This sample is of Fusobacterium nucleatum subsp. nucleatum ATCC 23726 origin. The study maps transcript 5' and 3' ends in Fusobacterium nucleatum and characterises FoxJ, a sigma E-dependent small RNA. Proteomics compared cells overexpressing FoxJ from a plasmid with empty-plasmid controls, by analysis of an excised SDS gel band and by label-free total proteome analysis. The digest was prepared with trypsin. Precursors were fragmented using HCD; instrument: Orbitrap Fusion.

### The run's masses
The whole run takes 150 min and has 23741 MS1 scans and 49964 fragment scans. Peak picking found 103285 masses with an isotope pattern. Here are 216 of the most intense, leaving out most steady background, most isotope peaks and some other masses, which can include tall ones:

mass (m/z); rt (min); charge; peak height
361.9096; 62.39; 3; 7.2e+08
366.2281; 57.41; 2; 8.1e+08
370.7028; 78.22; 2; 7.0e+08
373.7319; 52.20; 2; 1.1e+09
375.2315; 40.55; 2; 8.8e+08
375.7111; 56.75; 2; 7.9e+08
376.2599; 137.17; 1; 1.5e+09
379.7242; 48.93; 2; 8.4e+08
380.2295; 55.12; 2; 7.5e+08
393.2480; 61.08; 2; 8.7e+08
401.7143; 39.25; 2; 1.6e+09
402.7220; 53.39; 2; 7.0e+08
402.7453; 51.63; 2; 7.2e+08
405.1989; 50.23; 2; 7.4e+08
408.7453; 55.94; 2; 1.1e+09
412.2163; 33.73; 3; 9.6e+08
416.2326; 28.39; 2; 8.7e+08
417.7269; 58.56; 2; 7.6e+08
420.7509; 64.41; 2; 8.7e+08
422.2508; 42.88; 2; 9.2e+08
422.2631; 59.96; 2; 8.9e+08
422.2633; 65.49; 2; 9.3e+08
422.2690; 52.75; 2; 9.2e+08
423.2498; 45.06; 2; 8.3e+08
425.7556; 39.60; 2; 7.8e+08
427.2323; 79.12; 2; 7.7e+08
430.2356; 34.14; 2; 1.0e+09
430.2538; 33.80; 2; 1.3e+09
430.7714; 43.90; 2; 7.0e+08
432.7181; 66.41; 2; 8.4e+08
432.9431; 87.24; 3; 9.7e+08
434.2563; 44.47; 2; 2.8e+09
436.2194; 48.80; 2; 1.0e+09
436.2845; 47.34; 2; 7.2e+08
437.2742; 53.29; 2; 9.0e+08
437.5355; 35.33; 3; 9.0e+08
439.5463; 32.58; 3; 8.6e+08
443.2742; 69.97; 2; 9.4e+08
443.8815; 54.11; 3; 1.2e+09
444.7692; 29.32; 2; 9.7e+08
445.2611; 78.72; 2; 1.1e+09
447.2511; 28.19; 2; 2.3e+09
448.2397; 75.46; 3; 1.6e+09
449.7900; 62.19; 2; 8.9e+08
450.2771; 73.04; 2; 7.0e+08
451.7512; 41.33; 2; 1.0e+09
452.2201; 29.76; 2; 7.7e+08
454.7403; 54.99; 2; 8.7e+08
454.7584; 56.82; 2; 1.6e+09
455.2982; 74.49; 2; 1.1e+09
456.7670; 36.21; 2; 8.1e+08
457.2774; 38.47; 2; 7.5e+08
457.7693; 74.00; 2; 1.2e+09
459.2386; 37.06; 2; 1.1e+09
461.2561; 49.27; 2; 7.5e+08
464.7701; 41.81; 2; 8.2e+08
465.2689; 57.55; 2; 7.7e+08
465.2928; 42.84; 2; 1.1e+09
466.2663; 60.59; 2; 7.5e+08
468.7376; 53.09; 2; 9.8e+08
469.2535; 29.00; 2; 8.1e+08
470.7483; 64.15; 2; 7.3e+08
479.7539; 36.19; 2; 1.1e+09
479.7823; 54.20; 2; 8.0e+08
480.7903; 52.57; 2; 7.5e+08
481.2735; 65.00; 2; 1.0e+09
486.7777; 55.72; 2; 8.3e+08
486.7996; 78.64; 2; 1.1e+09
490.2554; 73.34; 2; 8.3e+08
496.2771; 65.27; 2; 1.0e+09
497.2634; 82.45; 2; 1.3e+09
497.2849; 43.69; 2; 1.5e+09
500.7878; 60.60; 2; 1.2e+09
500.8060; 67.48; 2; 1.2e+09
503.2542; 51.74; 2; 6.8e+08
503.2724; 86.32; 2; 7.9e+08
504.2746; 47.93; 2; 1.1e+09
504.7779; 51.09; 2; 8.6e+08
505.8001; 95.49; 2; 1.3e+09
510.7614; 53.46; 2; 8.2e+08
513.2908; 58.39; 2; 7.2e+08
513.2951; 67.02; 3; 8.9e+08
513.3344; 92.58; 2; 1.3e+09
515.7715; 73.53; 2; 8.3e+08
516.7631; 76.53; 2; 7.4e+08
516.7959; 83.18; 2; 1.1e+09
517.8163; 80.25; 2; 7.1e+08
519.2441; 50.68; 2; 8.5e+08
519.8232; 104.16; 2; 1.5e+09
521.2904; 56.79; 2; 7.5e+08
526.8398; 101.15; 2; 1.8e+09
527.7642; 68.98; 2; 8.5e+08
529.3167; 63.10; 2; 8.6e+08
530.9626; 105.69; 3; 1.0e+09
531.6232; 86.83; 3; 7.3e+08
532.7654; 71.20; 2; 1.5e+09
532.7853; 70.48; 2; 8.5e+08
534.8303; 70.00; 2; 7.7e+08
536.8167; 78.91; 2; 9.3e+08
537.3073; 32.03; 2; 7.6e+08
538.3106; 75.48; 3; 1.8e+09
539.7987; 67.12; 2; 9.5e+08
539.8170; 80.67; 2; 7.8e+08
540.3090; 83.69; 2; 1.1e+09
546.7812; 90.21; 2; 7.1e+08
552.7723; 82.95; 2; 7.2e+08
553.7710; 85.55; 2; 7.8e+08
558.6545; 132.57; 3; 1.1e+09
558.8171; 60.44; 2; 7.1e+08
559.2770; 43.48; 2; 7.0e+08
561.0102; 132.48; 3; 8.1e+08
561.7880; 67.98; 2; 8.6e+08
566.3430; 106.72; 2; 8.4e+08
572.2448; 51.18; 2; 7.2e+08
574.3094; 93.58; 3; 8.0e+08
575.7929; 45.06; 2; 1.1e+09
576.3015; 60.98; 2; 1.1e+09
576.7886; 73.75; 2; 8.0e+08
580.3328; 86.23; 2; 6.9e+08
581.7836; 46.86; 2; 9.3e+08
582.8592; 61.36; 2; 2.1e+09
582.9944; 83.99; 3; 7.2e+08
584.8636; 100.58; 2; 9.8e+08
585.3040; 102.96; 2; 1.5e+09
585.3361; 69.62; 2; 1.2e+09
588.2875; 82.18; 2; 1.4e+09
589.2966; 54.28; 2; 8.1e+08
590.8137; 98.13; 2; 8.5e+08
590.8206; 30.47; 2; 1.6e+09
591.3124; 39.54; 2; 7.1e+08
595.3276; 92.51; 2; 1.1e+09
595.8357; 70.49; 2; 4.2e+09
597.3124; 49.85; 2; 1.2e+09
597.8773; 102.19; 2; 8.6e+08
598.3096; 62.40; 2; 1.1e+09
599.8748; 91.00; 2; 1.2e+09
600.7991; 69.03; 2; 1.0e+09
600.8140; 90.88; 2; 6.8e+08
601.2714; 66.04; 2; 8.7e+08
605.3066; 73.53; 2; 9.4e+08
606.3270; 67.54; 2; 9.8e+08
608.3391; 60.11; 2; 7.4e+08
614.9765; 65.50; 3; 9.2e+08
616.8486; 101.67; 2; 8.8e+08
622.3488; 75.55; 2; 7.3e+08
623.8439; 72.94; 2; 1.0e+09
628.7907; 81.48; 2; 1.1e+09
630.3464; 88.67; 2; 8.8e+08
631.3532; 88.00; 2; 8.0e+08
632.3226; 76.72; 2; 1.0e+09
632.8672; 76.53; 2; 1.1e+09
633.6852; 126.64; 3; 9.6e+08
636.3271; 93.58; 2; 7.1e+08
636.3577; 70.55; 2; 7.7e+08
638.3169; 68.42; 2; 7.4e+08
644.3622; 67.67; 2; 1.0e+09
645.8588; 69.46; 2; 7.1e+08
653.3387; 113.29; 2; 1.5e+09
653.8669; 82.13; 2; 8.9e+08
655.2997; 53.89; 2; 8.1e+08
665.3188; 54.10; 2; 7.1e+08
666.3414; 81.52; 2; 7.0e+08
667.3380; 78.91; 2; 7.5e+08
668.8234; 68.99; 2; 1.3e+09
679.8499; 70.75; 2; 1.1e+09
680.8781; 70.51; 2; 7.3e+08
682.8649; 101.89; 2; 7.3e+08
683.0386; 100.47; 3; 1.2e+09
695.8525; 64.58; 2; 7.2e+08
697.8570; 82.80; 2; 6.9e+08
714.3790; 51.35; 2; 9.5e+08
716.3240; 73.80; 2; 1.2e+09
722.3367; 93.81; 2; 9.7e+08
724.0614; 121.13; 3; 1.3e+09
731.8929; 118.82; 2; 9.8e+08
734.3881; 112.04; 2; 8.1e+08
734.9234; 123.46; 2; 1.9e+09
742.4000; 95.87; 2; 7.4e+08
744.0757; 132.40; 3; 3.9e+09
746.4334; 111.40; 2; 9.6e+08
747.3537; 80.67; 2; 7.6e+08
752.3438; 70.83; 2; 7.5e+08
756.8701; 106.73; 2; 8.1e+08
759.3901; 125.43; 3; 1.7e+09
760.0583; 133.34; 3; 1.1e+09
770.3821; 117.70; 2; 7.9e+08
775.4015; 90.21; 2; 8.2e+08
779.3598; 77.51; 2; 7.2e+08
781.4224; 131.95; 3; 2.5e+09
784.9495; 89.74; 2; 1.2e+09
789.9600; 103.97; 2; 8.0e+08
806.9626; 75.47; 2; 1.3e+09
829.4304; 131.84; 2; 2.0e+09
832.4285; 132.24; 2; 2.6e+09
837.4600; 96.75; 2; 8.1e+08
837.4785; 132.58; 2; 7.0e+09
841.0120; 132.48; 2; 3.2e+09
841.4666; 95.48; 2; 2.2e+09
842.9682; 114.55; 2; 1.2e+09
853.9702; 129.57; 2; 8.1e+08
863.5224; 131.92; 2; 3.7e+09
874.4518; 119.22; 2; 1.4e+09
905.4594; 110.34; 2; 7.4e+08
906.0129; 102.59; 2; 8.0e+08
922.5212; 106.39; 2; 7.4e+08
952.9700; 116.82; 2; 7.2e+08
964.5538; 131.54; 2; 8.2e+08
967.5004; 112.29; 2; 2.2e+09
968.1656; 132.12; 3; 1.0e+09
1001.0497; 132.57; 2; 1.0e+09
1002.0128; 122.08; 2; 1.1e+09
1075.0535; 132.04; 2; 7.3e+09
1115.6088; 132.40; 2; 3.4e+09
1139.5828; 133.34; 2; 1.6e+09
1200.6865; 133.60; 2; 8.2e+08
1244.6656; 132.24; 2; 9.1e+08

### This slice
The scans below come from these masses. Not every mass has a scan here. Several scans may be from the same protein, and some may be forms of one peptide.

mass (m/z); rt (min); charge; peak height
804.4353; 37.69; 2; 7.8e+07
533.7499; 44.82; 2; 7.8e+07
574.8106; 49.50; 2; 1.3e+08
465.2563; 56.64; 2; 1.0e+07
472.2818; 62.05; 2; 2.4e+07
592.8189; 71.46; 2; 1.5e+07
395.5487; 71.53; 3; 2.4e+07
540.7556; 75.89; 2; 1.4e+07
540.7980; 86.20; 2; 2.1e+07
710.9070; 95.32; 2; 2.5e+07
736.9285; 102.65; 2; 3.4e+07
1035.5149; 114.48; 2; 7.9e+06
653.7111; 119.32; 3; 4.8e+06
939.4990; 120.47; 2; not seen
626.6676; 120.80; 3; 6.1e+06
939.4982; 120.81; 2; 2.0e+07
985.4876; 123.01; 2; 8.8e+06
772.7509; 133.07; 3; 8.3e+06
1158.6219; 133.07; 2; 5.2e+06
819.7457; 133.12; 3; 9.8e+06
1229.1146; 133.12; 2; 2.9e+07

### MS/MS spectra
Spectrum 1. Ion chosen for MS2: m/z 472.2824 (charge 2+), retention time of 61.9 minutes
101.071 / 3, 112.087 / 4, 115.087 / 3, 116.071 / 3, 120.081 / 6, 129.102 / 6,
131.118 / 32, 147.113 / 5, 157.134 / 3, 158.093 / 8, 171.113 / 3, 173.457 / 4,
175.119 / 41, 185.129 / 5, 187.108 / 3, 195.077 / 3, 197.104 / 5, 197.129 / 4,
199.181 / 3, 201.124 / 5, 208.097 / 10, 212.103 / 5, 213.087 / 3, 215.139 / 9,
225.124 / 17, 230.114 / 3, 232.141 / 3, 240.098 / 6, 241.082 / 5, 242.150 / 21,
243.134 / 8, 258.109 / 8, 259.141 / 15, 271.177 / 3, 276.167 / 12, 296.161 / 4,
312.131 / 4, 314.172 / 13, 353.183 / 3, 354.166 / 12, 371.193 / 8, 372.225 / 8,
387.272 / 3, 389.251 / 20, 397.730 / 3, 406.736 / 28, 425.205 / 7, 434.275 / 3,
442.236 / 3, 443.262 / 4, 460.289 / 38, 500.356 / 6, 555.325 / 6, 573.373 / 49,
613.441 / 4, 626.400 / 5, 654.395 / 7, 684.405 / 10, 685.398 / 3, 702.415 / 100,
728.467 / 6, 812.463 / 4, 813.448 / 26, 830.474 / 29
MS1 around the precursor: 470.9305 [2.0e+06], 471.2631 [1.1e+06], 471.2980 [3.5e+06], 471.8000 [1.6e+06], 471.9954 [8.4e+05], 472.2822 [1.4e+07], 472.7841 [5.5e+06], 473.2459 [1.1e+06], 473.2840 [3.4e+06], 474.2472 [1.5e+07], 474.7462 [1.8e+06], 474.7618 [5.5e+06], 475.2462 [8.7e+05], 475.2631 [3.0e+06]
Peptide: IQELALTR
Posterior probability: 0.99
Ions assigned:
mz,ion
175.119,y1
276.167,y2
389.251,y3
460.289,y4
573.373,y5
702.415,y6
830.474,y7
242.150,b2
371.193,b3
158.093,y1-NH3
259.141,y2-NH3
372.225,y3-NH3
443.262,y4-NH3
684.405,y6-H2O
812.463,y7-H2O
813.448,y7-NH3
406.736,y7-H2O(2+)
225.124,b2-NH3
353.183,b3-H2O
354.166,b3-NH3
157.134,int. LA-CO
185.129,int. LA
197.129,int. LT-H2O
215.139,int. LT
230.114,int. QE-CO
240.098,int. QE-H2O
243.134,int. EL
258.109,int. QE
296.161,int. ELA-H2O
314.172,int. ELA
101.071,imm Q
112.087,imm R-NH3

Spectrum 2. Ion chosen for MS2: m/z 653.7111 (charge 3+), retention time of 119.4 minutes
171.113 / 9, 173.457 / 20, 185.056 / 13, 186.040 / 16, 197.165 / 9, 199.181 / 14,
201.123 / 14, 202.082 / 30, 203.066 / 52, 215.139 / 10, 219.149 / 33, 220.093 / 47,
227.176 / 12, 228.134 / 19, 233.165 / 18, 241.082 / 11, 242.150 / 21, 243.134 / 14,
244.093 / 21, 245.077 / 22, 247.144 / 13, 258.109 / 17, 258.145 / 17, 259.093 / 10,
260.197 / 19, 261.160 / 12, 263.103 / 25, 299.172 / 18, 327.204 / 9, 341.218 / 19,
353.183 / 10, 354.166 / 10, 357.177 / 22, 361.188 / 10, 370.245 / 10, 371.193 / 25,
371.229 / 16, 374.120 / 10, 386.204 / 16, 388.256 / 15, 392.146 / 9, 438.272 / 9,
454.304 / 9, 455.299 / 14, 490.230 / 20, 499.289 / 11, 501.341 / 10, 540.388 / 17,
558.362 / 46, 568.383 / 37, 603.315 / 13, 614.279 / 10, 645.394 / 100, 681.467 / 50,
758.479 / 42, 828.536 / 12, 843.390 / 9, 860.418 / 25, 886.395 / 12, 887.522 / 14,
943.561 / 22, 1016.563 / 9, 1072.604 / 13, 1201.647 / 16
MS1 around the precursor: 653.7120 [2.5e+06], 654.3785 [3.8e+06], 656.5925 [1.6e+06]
Peptide: KVNLLIFDEELSGLQLK
Posterior probability: 0.99
Ions assigned:
mz,ion
260.197,y2
388.256,y3
501.341,y4
558.362,y5
645.394,y6
758.479,y7
887.522,y8
1016.563,y9
455.299,b4
568.383,b5
681.467,b6
828.536,b7
943.561,b8
1072.604,b9
1201.647,b10
370.245,y3-H2O
371.229,y3-NH3
438.272,b4-NH3
219.149,b4-H2O(2+)
540.388,a5
258.145,int. LSG
299.172,int. GLQ
327.204,int. VNL
341.218,int. NLL
374.120,int. DEE
386.204,int. SGLQ
392.146,int. FDE
454.304,int. NLLI

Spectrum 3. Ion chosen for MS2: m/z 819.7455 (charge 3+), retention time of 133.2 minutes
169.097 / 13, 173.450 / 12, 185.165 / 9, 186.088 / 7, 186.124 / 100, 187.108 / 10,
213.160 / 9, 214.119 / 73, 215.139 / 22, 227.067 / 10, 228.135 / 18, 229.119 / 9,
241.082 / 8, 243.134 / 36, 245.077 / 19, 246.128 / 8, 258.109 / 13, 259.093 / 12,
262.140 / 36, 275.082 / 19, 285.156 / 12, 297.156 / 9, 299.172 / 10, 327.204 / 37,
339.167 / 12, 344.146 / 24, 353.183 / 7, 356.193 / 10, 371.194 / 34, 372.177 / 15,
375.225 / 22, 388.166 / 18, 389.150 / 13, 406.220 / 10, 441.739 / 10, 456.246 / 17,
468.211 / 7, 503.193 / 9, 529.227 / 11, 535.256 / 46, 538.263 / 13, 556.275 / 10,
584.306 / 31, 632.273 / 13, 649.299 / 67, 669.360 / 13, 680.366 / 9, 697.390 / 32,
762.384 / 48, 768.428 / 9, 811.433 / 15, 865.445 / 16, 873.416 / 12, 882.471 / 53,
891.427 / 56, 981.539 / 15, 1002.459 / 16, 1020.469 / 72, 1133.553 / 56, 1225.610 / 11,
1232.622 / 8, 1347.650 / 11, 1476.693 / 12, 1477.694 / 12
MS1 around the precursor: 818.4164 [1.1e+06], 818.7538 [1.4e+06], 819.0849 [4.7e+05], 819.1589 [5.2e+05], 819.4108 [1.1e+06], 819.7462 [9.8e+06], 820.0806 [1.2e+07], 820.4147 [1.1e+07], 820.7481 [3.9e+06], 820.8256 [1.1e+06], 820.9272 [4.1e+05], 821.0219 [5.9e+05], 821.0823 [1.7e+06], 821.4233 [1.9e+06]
Peptide: NVIEQINAVEDVLEELNC(cam)LDK
Posterior probability: 0.99
Ions assigned:
mz,ion
262.140,y2
375.225,y3
535.256,y4
649.299,y5
762.384,y6
891.427,y7
1020.469,y8
1133.553,y9
1232.622,y10
1347.650,y11
1476.693,y12
214.119,b2
327.204,b3
456.246,b4
584.306,b5
697.390,b6
811.433,b7
882.471,b8
981.539,b9
1225.610,b11
632.273,y5-NH3
873.416,y7-H2O
1002.459,y8-H2O
680.366,b6-NH3
865.445,b8-NH3
186.124,a2
185.165,int. VI-CO
186.088,int. NA
213.160,int. VI
215.139,int. IE-CO
227.067,int. ED-H2O
228.135,int. IN
229.119,int. VE
241.082,int. EE-H2O
243.134,int. IE
245.077,int. ED
258.109,int. EQ
259.093,int. EE
275.082,int. NC(cam)
285.156,int. NAV
299.172,int. INA
344.146,int. VED
353.183,int. IEQ-H2O
356.193,int. QIN
371.194,int. IEQ
372.177,int. LEE
388.166,int. LNC(cam)
389.150,int. C(cam)LD
503.193,int. NC(cam)LD
1477.694,y12+i

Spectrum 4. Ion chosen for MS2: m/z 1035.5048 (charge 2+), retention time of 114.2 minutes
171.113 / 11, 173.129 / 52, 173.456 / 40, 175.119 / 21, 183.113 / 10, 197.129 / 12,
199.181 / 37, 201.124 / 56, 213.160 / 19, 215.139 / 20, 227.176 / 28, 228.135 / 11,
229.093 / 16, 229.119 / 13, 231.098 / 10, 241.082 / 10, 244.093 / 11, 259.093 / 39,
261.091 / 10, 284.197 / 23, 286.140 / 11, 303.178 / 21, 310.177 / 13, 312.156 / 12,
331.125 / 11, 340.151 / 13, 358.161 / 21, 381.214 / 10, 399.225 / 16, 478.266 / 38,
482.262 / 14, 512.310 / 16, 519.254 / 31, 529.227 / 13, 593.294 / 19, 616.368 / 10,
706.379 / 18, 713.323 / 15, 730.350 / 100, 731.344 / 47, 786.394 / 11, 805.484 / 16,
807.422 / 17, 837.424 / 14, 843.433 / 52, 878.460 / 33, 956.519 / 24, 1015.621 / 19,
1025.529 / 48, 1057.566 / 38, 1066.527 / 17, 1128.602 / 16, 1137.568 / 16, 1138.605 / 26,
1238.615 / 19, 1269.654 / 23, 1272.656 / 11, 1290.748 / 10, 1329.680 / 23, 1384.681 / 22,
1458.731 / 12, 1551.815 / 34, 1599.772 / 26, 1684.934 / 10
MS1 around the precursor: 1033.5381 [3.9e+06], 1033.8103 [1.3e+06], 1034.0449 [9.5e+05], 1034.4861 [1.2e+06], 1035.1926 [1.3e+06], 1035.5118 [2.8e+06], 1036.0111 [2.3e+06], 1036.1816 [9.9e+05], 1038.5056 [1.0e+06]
Peptide: EEVLSQDMLFATLDTTTR
Posterior probability: 0.99
Ions assigned:
mz,ion
175.119,y1
478.266,y4
593.294,y5
706.379,y6
807.422,y7
878.460,y8
1025.529,y9
1138.605,y10
1269.654,y11
1384.681,y12
1599.772,y14
259.093,b2
358.161,b3
241.082,b2-H2O
340.151,b3-H2O
231.098,a2
331.125,int. SQD

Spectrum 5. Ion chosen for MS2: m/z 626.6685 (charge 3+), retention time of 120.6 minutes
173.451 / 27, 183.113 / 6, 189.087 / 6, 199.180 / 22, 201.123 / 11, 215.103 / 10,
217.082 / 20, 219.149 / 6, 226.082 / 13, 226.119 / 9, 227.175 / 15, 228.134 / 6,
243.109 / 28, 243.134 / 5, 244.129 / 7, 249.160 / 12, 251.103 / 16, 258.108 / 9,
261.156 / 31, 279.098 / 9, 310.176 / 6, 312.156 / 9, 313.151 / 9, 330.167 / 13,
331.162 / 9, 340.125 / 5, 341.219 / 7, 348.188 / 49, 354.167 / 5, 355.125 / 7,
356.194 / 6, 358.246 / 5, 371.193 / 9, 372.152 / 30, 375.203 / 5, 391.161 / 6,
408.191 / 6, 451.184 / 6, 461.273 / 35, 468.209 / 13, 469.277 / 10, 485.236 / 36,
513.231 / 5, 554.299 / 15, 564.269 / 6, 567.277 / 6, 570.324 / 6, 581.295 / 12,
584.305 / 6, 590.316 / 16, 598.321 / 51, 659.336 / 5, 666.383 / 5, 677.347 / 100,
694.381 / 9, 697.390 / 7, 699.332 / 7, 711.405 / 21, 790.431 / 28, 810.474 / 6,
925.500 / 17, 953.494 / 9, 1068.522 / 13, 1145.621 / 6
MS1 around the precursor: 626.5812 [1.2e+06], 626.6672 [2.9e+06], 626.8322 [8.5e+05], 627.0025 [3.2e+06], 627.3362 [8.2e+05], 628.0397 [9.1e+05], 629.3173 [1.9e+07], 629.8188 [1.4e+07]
Peptide: IINQEIVDYISEISNK
Posterior probability: 0.99
Ions assigned:
mz,ion
261.156,y2
348.188,y3
461.273,y4
590.316,y5
677.347,y6
790.431,y7
953.494,y8
1068.522,y9
584.305,y10(2+)
227.175,b2
341.219,b3
469.277,b4
598.321,b5
711.405,b6
810.474,b7
925.500,b8
244.129,y2-NH3
331.162,y3-NH3
659.336,y6-H2O
581.295,b5-NH3
694.381,b6-NH3
199.180,a2
570.324,a5
183.113,int. IS-H2O
189.087,int. SE-CO
201.123,int. IS
215.103,int. VD
217.082,int. SE
228.134,int. IN
243.109,int. NQ
243.134,int. EI
251.103,int. DY-CO
258.108,int. QE
279.098,int. DY
312.156,int. ISE-H2O
330.167,int. ISE
356.194,int. INQ
371.193,int. QEI
372.152,int. NQE
485.236,int. INQE

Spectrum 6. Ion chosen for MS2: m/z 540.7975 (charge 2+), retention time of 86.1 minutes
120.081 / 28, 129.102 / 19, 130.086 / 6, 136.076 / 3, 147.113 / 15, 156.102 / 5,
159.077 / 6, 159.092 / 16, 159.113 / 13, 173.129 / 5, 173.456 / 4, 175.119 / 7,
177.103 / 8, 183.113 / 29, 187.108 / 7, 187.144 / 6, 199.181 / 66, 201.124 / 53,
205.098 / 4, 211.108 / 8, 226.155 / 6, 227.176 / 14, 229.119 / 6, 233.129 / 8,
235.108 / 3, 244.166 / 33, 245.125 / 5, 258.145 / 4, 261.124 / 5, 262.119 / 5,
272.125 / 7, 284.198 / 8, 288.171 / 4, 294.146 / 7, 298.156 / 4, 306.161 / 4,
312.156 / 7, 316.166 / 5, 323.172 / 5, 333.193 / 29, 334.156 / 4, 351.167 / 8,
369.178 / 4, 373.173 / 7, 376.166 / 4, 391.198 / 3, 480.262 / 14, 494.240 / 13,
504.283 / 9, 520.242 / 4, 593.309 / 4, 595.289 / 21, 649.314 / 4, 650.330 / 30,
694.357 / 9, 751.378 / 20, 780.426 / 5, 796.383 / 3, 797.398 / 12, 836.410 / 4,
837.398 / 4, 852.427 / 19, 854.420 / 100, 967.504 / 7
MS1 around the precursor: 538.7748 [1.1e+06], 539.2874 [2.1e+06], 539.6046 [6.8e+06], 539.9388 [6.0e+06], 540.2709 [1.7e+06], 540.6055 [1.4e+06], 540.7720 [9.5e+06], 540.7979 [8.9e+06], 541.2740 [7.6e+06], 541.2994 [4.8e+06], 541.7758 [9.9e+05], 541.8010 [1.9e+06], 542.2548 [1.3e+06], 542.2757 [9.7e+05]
Peptide: LIGFGVTMSR
Posterior probability: 0.99
Ions assigned:
mz,ion
175.119,y1
494.240,y4
593.309,y5
650.330,y6
797.398,y7
854.420,y8
967.504,y9
227.176,b2
284.198,b3
245.125,y2-NH3
376.166,y3-NH3
836.410,y8-H2O
837.398,y8-NH3
199.181,a2
258.145,int. GVT
262.119,int. GFG
120.081,imm F
Another precursor seems to contribute: EVTGVDFWK [z=2] - y1 147.113, b2 229.119, y2 333.193, y3 480.262, y4 595.289, y5 694.357, y6 751.378, y7 852.427

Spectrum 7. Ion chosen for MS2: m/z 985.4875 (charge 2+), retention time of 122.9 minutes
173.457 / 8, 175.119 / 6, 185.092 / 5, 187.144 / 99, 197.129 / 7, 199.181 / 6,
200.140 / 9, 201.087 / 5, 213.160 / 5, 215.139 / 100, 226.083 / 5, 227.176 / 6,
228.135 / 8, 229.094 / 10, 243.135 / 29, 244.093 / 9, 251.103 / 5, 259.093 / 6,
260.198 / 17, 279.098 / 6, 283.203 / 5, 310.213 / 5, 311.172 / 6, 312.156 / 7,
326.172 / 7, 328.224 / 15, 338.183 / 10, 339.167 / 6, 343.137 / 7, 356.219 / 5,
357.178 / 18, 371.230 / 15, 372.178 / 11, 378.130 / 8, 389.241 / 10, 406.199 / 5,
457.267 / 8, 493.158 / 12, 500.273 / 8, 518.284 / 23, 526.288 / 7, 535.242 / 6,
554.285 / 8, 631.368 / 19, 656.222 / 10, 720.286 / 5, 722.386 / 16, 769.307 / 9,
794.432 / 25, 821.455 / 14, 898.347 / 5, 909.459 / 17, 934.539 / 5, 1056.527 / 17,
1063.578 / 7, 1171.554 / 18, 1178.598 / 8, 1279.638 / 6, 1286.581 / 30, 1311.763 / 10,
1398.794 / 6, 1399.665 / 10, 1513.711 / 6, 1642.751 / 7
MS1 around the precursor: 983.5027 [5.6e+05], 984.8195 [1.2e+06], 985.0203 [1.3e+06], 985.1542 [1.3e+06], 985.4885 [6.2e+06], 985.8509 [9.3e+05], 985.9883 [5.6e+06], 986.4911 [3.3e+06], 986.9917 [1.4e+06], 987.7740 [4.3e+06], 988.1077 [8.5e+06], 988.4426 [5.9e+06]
Peptide: TLLENLDDFDYLEEIK
Posterior probability: 0.99
Ions assigned:
mz,ion
260.198,y2
389.241,y3
518.284,y4
631.368,y5
794.432,y6
909.459,y7
1056.527,y8
1171.554,y9
1286.581,y10
1399.665,y11
1513.711,y12
1642.751,y13
215.139,b2
328.224,b3
457.267,b4
371.230,y3-H2O
500.273,y4-H2O
197.129,b2-H2O
310.213,b3-H2O
554.285,b5-NH3
187.144,a2
199.181,int. LL-CO
200.140,int. NL-CO
226.083,int. EN-H2O
227.176,int. LL
228.135,int. NL
243.135,int. LE
244.093,int. EN
251.103,int. DY-CO
259.093,int. EE
279.098,int. DY
339.167,int. LEN-H2O
356.219,int. LLE
357.178,int. LEN
372.178,int. LEE
378.130,int. DDF
406.199,int. YLE
493.158,int. DDFD
535.242,int. YLEE

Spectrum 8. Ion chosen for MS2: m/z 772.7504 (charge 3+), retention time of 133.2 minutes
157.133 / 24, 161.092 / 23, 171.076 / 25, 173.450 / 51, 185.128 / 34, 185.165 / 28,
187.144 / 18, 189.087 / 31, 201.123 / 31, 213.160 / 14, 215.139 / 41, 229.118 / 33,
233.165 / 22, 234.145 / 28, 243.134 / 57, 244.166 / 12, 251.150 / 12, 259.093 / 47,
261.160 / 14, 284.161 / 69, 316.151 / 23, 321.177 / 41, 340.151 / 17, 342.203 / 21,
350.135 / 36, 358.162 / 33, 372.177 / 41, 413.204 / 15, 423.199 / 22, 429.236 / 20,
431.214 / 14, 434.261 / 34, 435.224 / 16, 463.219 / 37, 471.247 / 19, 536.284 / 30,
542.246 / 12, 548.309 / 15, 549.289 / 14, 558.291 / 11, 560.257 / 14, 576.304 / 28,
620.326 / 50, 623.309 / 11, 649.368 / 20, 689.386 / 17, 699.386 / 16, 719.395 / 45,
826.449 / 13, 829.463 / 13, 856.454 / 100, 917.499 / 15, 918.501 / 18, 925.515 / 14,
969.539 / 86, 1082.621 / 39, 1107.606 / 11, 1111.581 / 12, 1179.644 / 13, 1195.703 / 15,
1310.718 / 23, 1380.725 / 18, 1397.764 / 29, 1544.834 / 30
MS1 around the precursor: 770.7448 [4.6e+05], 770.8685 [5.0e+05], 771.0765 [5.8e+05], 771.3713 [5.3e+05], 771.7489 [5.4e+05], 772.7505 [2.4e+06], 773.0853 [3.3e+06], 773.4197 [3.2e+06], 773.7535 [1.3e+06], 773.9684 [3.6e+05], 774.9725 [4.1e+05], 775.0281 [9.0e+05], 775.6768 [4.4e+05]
Peptide: STLEEVIFSDLIIHVADISSK
Posterior probability: 0.99
Ions assigned:
mz,ion
234.145,y2
321.177,y3
161.092,y3(2+)
434.261,y4
549.289,y5
620.326,y6
719.395,y7
856.454,y8
969.539,y9
1082.621,y10
1195.703,y11
1397.764,y13
699.386,y13(2+)
1544.834,y14
829.463,y15(2+)
189.087,b2
431.214,b4
560.257,b5
171.076,b2-H2O
284.161,b3-H2O
413.204,b4-H2O
542.246,b5-H2O
185.165,int. VI-CO
187.144,int. TL-CO
201.123,int. IS
213.160,int. VI
215.139,int. TL
229.118,int. EV
233.165,int. IF-CO
243.134,int. LE
251.150,int. IH
259.093,int. EE
261.160,int. IF
316.151,int. SDL
340.151,int. EEV-H2O
342.203,int. EVI
350.135,int. FSD
358.162,int. EEV
372.177,int. LEE
423.199,int. HVAD
429.236,int. SDLI
463.219,int. IFSD
471.247,int. LEEV

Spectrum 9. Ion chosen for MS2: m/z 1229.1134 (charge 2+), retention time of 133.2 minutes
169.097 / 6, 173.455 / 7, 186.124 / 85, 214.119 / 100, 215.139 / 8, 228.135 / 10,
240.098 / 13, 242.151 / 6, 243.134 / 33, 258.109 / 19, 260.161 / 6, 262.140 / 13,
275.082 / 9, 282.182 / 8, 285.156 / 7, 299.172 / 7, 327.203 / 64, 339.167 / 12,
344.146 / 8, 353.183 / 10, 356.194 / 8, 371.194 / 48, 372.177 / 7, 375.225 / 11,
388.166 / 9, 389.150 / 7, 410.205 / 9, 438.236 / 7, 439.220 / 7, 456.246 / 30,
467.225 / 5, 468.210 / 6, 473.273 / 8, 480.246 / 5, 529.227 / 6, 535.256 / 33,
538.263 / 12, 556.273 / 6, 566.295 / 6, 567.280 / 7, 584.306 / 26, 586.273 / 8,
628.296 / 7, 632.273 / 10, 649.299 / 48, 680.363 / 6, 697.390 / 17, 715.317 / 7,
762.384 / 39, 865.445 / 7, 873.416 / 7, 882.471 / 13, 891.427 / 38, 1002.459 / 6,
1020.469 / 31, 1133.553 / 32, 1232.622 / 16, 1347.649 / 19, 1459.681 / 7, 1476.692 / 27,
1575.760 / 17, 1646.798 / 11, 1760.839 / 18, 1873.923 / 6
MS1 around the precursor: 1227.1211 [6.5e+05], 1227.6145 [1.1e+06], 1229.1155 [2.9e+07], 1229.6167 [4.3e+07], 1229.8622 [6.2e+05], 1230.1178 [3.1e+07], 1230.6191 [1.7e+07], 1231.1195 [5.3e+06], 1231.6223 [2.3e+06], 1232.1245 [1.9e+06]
The same neutral mass as scan 3, in a different charge state and at about the same time. The peaks in common include that scan's y5, y6, y7, y8, y9, y10, y11 and y12.
Peptide: NVIEQINAVEDVLEELNC(cam)LDK
Posterior probability: 0.99
Ions assigned:
mz,ion
262.140,y2
375.225,y3
535.256,y4
649.299,y5
762.384,y6
891.427,y7
1020.469,y8
1133.553,y9
1232.622,y10
1347.649,y11
1476.692,y12
1575.760,y13
1646.798,y14
1760.839,y15
1873.923,y16
214.119,b2
327.203,b3
456.246,b4
584.306,b5
697.390,b6
882.471,b8
632.273,y5-NH3
873.416,y7-H2O
1002.459,y8-H2O
438.236,b4-H2O
439.220,b4-NH3
566.295,b5-H2O
567.280,b5-NH3
680.363,b6-NH3
865.445,b8-NH3
186.124,a2
215.139,int. IE-CO
228.135,int. IN
240.098,int. EQ-H2O
242.151,int. QI
243.134,int. IE
258.109,int. EQ
275.082,int. NC(cam)
285.156,int. NAV
299.172,int. INA
344.146,int. VED
353.183,int. IEQ-H2O
356.194,int. QIN
371.194,int. IEQ
372.177,int. LEE
388.166,int. LNC(cam)
389.150,int. C(cam)LD

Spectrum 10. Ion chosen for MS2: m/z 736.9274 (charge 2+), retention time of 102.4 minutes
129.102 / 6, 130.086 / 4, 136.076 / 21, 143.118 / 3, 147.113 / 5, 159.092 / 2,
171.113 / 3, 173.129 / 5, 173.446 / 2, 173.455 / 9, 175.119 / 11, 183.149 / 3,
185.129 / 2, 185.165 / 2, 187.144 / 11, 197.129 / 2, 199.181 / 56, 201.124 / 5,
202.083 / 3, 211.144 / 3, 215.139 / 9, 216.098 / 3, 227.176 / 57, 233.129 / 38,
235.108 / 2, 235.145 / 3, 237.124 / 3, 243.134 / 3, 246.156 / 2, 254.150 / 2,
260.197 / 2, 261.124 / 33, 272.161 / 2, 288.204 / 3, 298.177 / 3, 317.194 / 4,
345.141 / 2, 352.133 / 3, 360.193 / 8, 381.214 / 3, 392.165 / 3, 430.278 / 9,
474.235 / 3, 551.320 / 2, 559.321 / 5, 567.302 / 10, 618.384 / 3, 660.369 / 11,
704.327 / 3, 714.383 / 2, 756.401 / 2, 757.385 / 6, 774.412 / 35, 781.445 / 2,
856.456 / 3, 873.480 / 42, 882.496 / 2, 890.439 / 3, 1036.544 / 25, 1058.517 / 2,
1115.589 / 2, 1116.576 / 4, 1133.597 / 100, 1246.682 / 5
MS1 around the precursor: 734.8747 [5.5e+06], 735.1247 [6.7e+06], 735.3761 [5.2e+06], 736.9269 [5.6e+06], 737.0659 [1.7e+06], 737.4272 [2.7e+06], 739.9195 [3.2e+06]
Peptide: LLIPYVNTEIAAR
Posterior probability: 0.99
Ions assigned:
mz,ion
175.119,y1
246.156,y2
317.194,y3
430.278,y4
559.321,y5
660.369,y6
774.412,y7
873.480,y8
1036.544,y9
1133.597,y10
567.302,y10(2+)
1246.682,y11
227.176,b2
756.401,y7-H2O
757.385,y7-NH3
856.456,y8-NH3
1115.589,y10-H2O
1116.576,y10-NH3
199.181,a2
183.149,int. IP-CO
185.129,int. IA
211.144,int. IP
215.139,int. EI-CO
216.098,int. NT
233.129,int. PY-CO
243.134,int. EI
261.124,int. PY
345.141,int. NTE
360.193,int. PYV
474.235,int. PYVN
704.327,int. PYVNTE
136.076,imm Y

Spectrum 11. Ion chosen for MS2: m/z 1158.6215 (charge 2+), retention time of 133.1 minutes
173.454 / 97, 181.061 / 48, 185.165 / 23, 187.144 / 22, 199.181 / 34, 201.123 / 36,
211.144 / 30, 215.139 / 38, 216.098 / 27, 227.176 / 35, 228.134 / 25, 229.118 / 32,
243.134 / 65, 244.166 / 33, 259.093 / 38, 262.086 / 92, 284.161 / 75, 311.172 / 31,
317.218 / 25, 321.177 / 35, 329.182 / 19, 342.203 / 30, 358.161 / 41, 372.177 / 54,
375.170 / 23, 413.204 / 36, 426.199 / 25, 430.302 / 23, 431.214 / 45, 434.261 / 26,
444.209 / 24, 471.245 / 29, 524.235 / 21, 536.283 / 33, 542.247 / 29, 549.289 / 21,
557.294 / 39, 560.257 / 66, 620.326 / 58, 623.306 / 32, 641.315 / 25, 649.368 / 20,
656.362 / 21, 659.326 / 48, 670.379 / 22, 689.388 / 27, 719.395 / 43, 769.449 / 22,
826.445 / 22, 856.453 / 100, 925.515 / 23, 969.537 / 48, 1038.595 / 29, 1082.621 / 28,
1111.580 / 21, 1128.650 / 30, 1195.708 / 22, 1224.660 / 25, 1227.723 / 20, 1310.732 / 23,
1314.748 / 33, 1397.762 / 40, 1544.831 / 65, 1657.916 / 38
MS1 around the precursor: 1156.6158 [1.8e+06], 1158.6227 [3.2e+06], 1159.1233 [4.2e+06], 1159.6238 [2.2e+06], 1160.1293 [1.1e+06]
Same neutral mass as scan 8, at another charge and at about the same time. Shared peaks include scan 8's y6, y7, y8, y9, y10, y11, y13 and y14.
Peptide: STLEEVIFSDLIIHVADISSK
Posterior probability: 0.98
Ions assigned:
mz,ion
321.177,y3
434.261,y4
549.289,y5
620.326,y6
719.395,y7
856.453,y8
969.537,y9
1082.621,y10
1195.708,y11
1310.732,y12
1397.762,y13
1544.831,y14
1657.916,y15
431.214,b4
560.257,b5
659.326,b6
284.161,b3-H2O
413.204,b4-H2O
542.247,b5-H2O
641.315,b6-H2O
342.203,int. EVI
358.161,int. EEV
372.177,int. LEE
471.245,int. LEEV

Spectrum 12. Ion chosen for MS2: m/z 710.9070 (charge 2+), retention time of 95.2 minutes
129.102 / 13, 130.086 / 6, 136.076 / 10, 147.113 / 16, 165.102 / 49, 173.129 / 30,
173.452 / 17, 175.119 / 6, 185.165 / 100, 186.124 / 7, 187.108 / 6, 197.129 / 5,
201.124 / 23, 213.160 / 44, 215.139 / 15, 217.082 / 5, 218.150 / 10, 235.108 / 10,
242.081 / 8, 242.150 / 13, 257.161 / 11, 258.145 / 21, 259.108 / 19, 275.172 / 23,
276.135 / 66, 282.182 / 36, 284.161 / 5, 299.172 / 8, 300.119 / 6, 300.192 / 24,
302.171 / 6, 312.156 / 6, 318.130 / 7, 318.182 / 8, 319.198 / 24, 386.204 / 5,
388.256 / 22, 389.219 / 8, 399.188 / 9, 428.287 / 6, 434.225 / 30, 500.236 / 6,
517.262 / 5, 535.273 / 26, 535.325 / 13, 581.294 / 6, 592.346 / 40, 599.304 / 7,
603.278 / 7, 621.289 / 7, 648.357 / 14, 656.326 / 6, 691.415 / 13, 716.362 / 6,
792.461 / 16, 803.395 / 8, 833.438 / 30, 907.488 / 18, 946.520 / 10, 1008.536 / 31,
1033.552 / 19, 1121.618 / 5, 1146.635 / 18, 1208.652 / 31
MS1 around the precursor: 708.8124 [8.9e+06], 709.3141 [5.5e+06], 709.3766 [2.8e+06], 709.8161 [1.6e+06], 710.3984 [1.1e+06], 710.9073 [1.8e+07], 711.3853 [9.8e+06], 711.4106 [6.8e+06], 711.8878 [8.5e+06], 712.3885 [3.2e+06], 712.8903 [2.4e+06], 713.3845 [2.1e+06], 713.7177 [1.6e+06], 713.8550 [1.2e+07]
Peptide: IVSLTDTVGFIQK
Posterior probability: 0.99
Ions assigned:
mz,ion
147.113,y1
275.172,y2
388.256,y3
535.325,y4
592.346,y5
691.415,y6
792.461,y7
907.488,y8
1008.536,y9
1121.618,y10
1208.652,y11
213.160,b2
300.192,b3
1033.552,b10
1146.635,b11
129.102,y1-H2O
130.086,y1-NH3
257.161,y2-H2O
258.145,y2-NH3
282.182,b3-H2O
185.165,a2
173.129,int. SL-CO
187.108,int. VS
197.129,int. LT-H2O
201.124,int. SL
215.139,int. LT
217.082,int. TD
242.150,int. IQ
284.161,int. SLT-H2O
300.119,int. TDT-H2O
302.171,int. SLT
318.130,int. TDT
318.182,int. GFI
389.219,int. FIQ

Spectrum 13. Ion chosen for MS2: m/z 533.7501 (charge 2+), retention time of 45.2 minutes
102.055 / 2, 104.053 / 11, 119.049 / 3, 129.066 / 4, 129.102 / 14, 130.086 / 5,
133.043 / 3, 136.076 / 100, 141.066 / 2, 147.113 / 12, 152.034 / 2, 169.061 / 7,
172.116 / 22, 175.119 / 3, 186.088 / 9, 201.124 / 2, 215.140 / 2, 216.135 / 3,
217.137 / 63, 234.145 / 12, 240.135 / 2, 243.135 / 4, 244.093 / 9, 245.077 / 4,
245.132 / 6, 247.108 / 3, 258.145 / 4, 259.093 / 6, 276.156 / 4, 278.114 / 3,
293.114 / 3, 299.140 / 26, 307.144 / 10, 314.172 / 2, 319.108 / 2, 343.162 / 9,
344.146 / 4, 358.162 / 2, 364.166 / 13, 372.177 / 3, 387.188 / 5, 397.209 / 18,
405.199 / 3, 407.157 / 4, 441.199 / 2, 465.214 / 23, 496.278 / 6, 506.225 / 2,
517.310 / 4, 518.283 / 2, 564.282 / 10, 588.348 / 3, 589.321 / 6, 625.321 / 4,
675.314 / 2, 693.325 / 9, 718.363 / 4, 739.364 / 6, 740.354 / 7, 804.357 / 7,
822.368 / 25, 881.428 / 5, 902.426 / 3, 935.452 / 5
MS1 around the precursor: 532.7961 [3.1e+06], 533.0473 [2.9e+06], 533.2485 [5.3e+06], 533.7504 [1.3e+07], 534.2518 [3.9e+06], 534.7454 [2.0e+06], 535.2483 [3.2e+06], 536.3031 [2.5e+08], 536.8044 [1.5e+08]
Peptide: MIEEVTGC(cam)K
Posterior probability: 0.99
Ions assigned:
mz,ion
147.113,y1
307.144,y2
364.166,y3
465.214,y4
564.282,y5
693.325,y6
822.368,y7
935.452,y8
245.132,b2
129.102,y1-H2O
130.086,y1-NH3
675.314,y6-H2O
804.357,y7-H2O
217.137,a2
240.135,int. VTG-H2O
258.145,int. VTG
319.108,int. TGC(cam)
358.162,int. EEV
372.177,int. IEE
387.188,int. EVTG
102.055,imm E
104.053,imm M
133.043,imm C(cam)

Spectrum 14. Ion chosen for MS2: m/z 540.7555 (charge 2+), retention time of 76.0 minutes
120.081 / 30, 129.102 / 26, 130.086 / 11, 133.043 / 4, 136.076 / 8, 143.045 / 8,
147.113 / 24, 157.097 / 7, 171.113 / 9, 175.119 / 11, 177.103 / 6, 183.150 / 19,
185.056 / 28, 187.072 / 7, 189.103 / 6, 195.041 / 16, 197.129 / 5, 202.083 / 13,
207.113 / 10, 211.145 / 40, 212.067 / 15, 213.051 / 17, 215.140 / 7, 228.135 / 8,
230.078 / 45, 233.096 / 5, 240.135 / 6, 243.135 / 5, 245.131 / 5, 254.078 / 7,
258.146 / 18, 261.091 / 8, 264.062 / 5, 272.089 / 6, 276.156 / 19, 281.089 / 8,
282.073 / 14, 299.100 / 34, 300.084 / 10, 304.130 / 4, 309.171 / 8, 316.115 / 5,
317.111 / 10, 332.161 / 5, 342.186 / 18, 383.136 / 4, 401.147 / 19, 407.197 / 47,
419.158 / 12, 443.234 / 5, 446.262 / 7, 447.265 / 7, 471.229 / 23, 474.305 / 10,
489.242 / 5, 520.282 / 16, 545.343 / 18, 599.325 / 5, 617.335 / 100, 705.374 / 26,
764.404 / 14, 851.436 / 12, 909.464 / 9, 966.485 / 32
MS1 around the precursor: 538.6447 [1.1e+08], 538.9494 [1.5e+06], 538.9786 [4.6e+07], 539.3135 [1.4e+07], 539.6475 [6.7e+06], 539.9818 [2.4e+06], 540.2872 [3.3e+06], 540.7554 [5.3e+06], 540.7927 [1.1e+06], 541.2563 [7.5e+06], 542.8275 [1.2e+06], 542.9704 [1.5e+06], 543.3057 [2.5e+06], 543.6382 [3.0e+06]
Peptide: DNSFPLMEK
Posterior probability: 0.99
Ions assigned:
mz,ion
147.113,y1
276.156,y2
407.197,y3
520.282,y4
617.335,y5
309.171,y5(2+)
764.404,y6
851.436,y7
230.078,b2
317.111,b3
129.102,y1-H2O
130.086,y1-NH3
258.146,y2-H2O
599.325,y5-H2O
212.067,b2-H2O
213.051,b2-NH3
299.100,b3-H2O
300.084,b3-NH3
202.083,a2
183.150,int. PL-CO
211.145,int. PL
233.096,int. ME-CO
245.131,int. FP
261.091,int. ME
332.161,int. SFP
342.186,int. PLM
471.229,int. PLME
120.081,imm F
Another precursor seems to contribute: IGGFC(cam)ASLVR [z=2] - b2 171.113, y1 175.119, b3 228.135, y4 474.305, y5 545.343, y6 705.374, y8 909.464, y9 966.485

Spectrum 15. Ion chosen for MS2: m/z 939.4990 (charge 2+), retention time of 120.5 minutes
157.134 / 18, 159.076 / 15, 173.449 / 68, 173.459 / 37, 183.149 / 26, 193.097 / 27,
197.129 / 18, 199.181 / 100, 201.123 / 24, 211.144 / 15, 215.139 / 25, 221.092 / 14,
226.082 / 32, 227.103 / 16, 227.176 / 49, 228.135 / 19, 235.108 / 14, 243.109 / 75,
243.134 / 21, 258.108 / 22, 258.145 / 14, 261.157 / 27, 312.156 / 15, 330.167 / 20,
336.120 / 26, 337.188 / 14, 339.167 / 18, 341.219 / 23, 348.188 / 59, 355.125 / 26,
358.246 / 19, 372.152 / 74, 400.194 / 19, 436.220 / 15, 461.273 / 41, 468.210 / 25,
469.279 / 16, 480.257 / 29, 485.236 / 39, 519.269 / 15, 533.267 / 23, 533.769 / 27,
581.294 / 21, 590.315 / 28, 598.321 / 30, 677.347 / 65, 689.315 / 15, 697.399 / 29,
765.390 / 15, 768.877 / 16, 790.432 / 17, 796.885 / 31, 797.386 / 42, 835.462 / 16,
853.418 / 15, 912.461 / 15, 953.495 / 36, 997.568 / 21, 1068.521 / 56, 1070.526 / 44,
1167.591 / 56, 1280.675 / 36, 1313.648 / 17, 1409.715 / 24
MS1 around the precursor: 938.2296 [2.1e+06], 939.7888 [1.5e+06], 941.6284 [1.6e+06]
Same neutral mass as scan 5, at another charge and at about the same time. The peaks in common include that scan's y2, y3, y4, y5, y6, y7, y8 and y9.
Peptide: IINQEIVDYISEISNK
Posterior probability: 0.99
Ions assigned:
mz,ion
261.157,y2
348.188,y3
461.273,y4
590.315,y5
677.347,y6
790.432,y7
953.495,y8
1068.521,y9
1167.591,y10
1280.675,y11
1409.715,y12
227.176,b2
341.219,b3
469.279,b4
598.321,b5
581.294,b5-NH3
199.181,a2
312.156,int. ISE-H2O
330.167,int. ISE
372.152,int. NQE
485.236,int. INQE

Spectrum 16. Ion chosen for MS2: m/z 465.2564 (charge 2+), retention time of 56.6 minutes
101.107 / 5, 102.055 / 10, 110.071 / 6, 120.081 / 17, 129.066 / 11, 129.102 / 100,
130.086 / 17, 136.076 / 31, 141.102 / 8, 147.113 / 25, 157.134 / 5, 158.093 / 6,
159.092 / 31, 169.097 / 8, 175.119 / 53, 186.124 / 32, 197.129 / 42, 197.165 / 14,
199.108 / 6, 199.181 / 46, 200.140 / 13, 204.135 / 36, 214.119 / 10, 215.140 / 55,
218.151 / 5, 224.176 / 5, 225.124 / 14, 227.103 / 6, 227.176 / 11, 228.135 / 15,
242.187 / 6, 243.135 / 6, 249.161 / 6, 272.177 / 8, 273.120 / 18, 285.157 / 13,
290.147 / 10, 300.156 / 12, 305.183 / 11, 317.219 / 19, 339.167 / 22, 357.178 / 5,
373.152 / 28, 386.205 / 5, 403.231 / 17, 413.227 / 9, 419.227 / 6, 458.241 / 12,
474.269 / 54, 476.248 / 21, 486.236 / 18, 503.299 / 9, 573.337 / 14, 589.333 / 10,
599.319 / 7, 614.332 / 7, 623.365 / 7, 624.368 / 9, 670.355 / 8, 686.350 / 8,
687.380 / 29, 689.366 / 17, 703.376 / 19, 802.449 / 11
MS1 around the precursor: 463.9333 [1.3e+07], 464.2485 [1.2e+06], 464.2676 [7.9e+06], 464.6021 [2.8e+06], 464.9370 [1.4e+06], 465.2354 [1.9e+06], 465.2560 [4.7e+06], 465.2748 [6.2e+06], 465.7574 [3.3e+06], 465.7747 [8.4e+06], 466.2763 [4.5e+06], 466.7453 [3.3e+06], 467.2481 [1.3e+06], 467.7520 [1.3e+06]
Peptide: EINVAIDR
Posterior probability: 0.99
Ions assigned:
mz,ion
175.119,y1
290.147,y2
403.231,y3
474.269,y4
573.337,y5
687.380,y6
243.135,b2
357.178,b3
158.093,y1-NH3
273.120,y2-NH3
386.205,y3-NH3
670.355,y6-NH3
225.124,b2-H2O
339.167,b3-H2O
102.055,a1
215.140,a2
285.157,int. NVA
300.156,int. AID
Another precursor seems to contribute: LLNLGNSAK [z=2] - y1 147.113, y2 218.151, b2 227.176, y3 305.183, y4 419.227, y5 476.248, y6 589.333, y7 703.376

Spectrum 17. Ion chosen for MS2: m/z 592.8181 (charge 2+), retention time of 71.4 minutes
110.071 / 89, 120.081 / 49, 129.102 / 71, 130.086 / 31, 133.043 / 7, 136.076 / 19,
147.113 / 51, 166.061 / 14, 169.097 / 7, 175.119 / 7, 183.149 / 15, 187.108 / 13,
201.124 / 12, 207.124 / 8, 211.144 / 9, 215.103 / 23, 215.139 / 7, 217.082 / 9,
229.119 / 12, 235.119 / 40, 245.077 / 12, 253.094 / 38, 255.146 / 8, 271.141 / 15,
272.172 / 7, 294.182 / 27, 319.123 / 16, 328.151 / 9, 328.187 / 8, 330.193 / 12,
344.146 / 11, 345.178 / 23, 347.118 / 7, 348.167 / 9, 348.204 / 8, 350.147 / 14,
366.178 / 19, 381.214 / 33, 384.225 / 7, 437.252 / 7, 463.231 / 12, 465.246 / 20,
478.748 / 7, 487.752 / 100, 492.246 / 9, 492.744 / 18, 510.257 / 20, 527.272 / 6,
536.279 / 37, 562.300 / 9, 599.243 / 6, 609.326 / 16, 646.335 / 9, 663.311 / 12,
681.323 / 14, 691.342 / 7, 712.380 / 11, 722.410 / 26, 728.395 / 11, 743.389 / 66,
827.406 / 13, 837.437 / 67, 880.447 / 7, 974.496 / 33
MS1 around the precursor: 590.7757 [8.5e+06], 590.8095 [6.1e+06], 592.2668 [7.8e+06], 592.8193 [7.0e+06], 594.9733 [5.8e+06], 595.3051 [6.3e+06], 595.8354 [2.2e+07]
Peptide: LPHDLVESFK
Posterior probability: 0.99
Ions assigned:
mz,ion
147.113,y1
294.182,y2
381.214,y3
510.257,y4
609.326,y5
722.410,y6
837.437,y7
974.496,y8
487.752,y8(2+)
536.279,y9(2+)
211.144,b2
348.204,b3
463.231,b4
129.102,y1-H2O
130.086,y1-NH3
492.246,y4-H2O
478.748,y8-H2O(2+)
527.272,y9-H2O(2+)
330.193,b3-H2O
183.149,a2
201.124,int. DL-CO
207.124,int. PH-CO
217.082,int. ES
229.119,int. DL
235.119,int. PH
253.094,int. HD
328.187,int. DLV
350.147,int. PHD
366.178,int. HDL
465.246,int. HDLV
562.300,int. PHDLV
691.342,int. PHDLVE
110.071,imm H
120.081,imm F

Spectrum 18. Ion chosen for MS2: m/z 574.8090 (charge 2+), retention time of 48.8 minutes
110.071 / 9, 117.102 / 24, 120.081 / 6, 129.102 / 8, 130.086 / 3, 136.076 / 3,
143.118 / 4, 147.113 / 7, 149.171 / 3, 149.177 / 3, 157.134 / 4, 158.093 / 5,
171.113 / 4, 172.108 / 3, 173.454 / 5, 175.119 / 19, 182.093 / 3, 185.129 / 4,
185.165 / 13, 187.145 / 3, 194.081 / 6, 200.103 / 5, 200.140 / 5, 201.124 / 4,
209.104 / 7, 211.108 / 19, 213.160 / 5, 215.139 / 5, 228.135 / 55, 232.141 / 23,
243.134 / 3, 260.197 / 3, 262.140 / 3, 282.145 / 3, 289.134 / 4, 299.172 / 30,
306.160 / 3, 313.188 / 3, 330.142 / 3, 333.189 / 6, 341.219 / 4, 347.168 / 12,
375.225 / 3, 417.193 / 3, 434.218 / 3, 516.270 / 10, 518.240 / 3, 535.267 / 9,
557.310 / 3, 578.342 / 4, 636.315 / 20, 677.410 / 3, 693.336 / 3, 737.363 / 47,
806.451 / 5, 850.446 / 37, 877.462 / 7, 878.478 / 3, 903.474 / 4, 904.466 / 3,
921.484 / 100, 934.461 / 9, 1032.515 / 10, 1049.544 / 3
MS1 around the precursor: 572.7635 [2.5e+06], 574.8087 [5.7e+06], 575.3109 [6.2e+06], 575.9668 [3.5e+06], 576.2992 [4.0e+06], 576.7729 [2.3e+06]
Peptide: VQALTTTQMR
Posterior probability: 0.99
Ions assigned:
mz,ion
175.119,y1
306.160,y2
434.218,y3
535.267,y4
636.315,y5
737.363,y6
850.446,y7
921.484,y8
1049.544,y9
228.135,b2
299.172,b3
158.093,y1-NH3
289.134,y2-NH3
417.193,y3-NH3
518.240,y4-NH3
903.474,y8-H2O
904.466,y8-NH3
1032.515,y9-NH3
516.270,y9-H2O(2+)
211.108,b2-NH3
282.145,b3-NH3
200.140,a2
157.134,int. AL-CO
172.108,int. QA-CO
185.129,int. AL
187.145,int. LT-CO
200.103,int. QA
215.139,int. LT
313.188,int. QAL

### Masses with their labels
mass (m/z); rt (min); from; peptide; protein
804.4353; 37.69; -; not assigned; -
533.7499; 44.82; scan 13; MIEEVTGC(cam)K; hflX
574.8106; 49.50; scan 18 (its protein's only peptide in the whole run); VQALTTTQMR; OmpA family protein (D5RFX0) (rests on one peptide)
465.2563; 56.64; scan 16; EINVAIDR; hflX
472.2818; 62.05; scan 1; IQELALTR; hflX
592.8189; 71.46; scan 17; LPHDLVESFK; hflX
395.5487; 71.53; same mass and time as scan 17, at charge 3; LPHDLVESFK; hflX
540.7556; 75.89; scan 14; DNSFPLMEK; hflX
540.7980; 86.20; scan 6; LIGFGVTMSR; hflX
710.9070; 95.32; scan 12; IVSLTDTVGFIQK; hflX
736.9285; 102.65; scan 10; LLIPYVNTEIAAR; hflX
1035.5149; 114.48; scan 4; EEVLSQDMLFATLDTTTR; hflX
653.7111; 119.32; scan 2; KVNLLIFDEELSGLQLK; hflX
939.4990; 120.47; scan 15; IINQEIVDYISEISNK; hflX
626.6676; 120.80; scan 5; IINQEIVDYISEISNK; hflX
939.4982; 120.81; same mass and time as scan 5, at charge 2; IINQEIVDYISEISNK; hflX
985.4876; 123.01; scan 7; TLLENLDDFDYLEEIK; hflX
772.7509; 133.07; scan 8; STLEEVIFSDLIIHVADISSK; hflX
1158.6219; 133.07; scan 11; STLEEVIFSDLIIHVADISSK; hflX
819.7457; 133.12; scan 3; NVIEQINAVEDVLEELNC(cam)LDK; hflX
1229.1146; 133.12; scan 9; NVIEQINAVEDVLEELNC(cam)LDK; hflX

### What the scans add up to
- Scans 1, 2, 3, 4, 5, 6, 7, 8, 9, 10, 11, 12, 13, 14, 15, 16 and 17: 14 peptides of GTPase HflX (hflX, D5RDR1). These scans cover residues 30-45, 49-56, 145-160, 226-233, 237-262, 299-308, 393-410, 419-483, 498-506 and 551-563 of its 600 residues.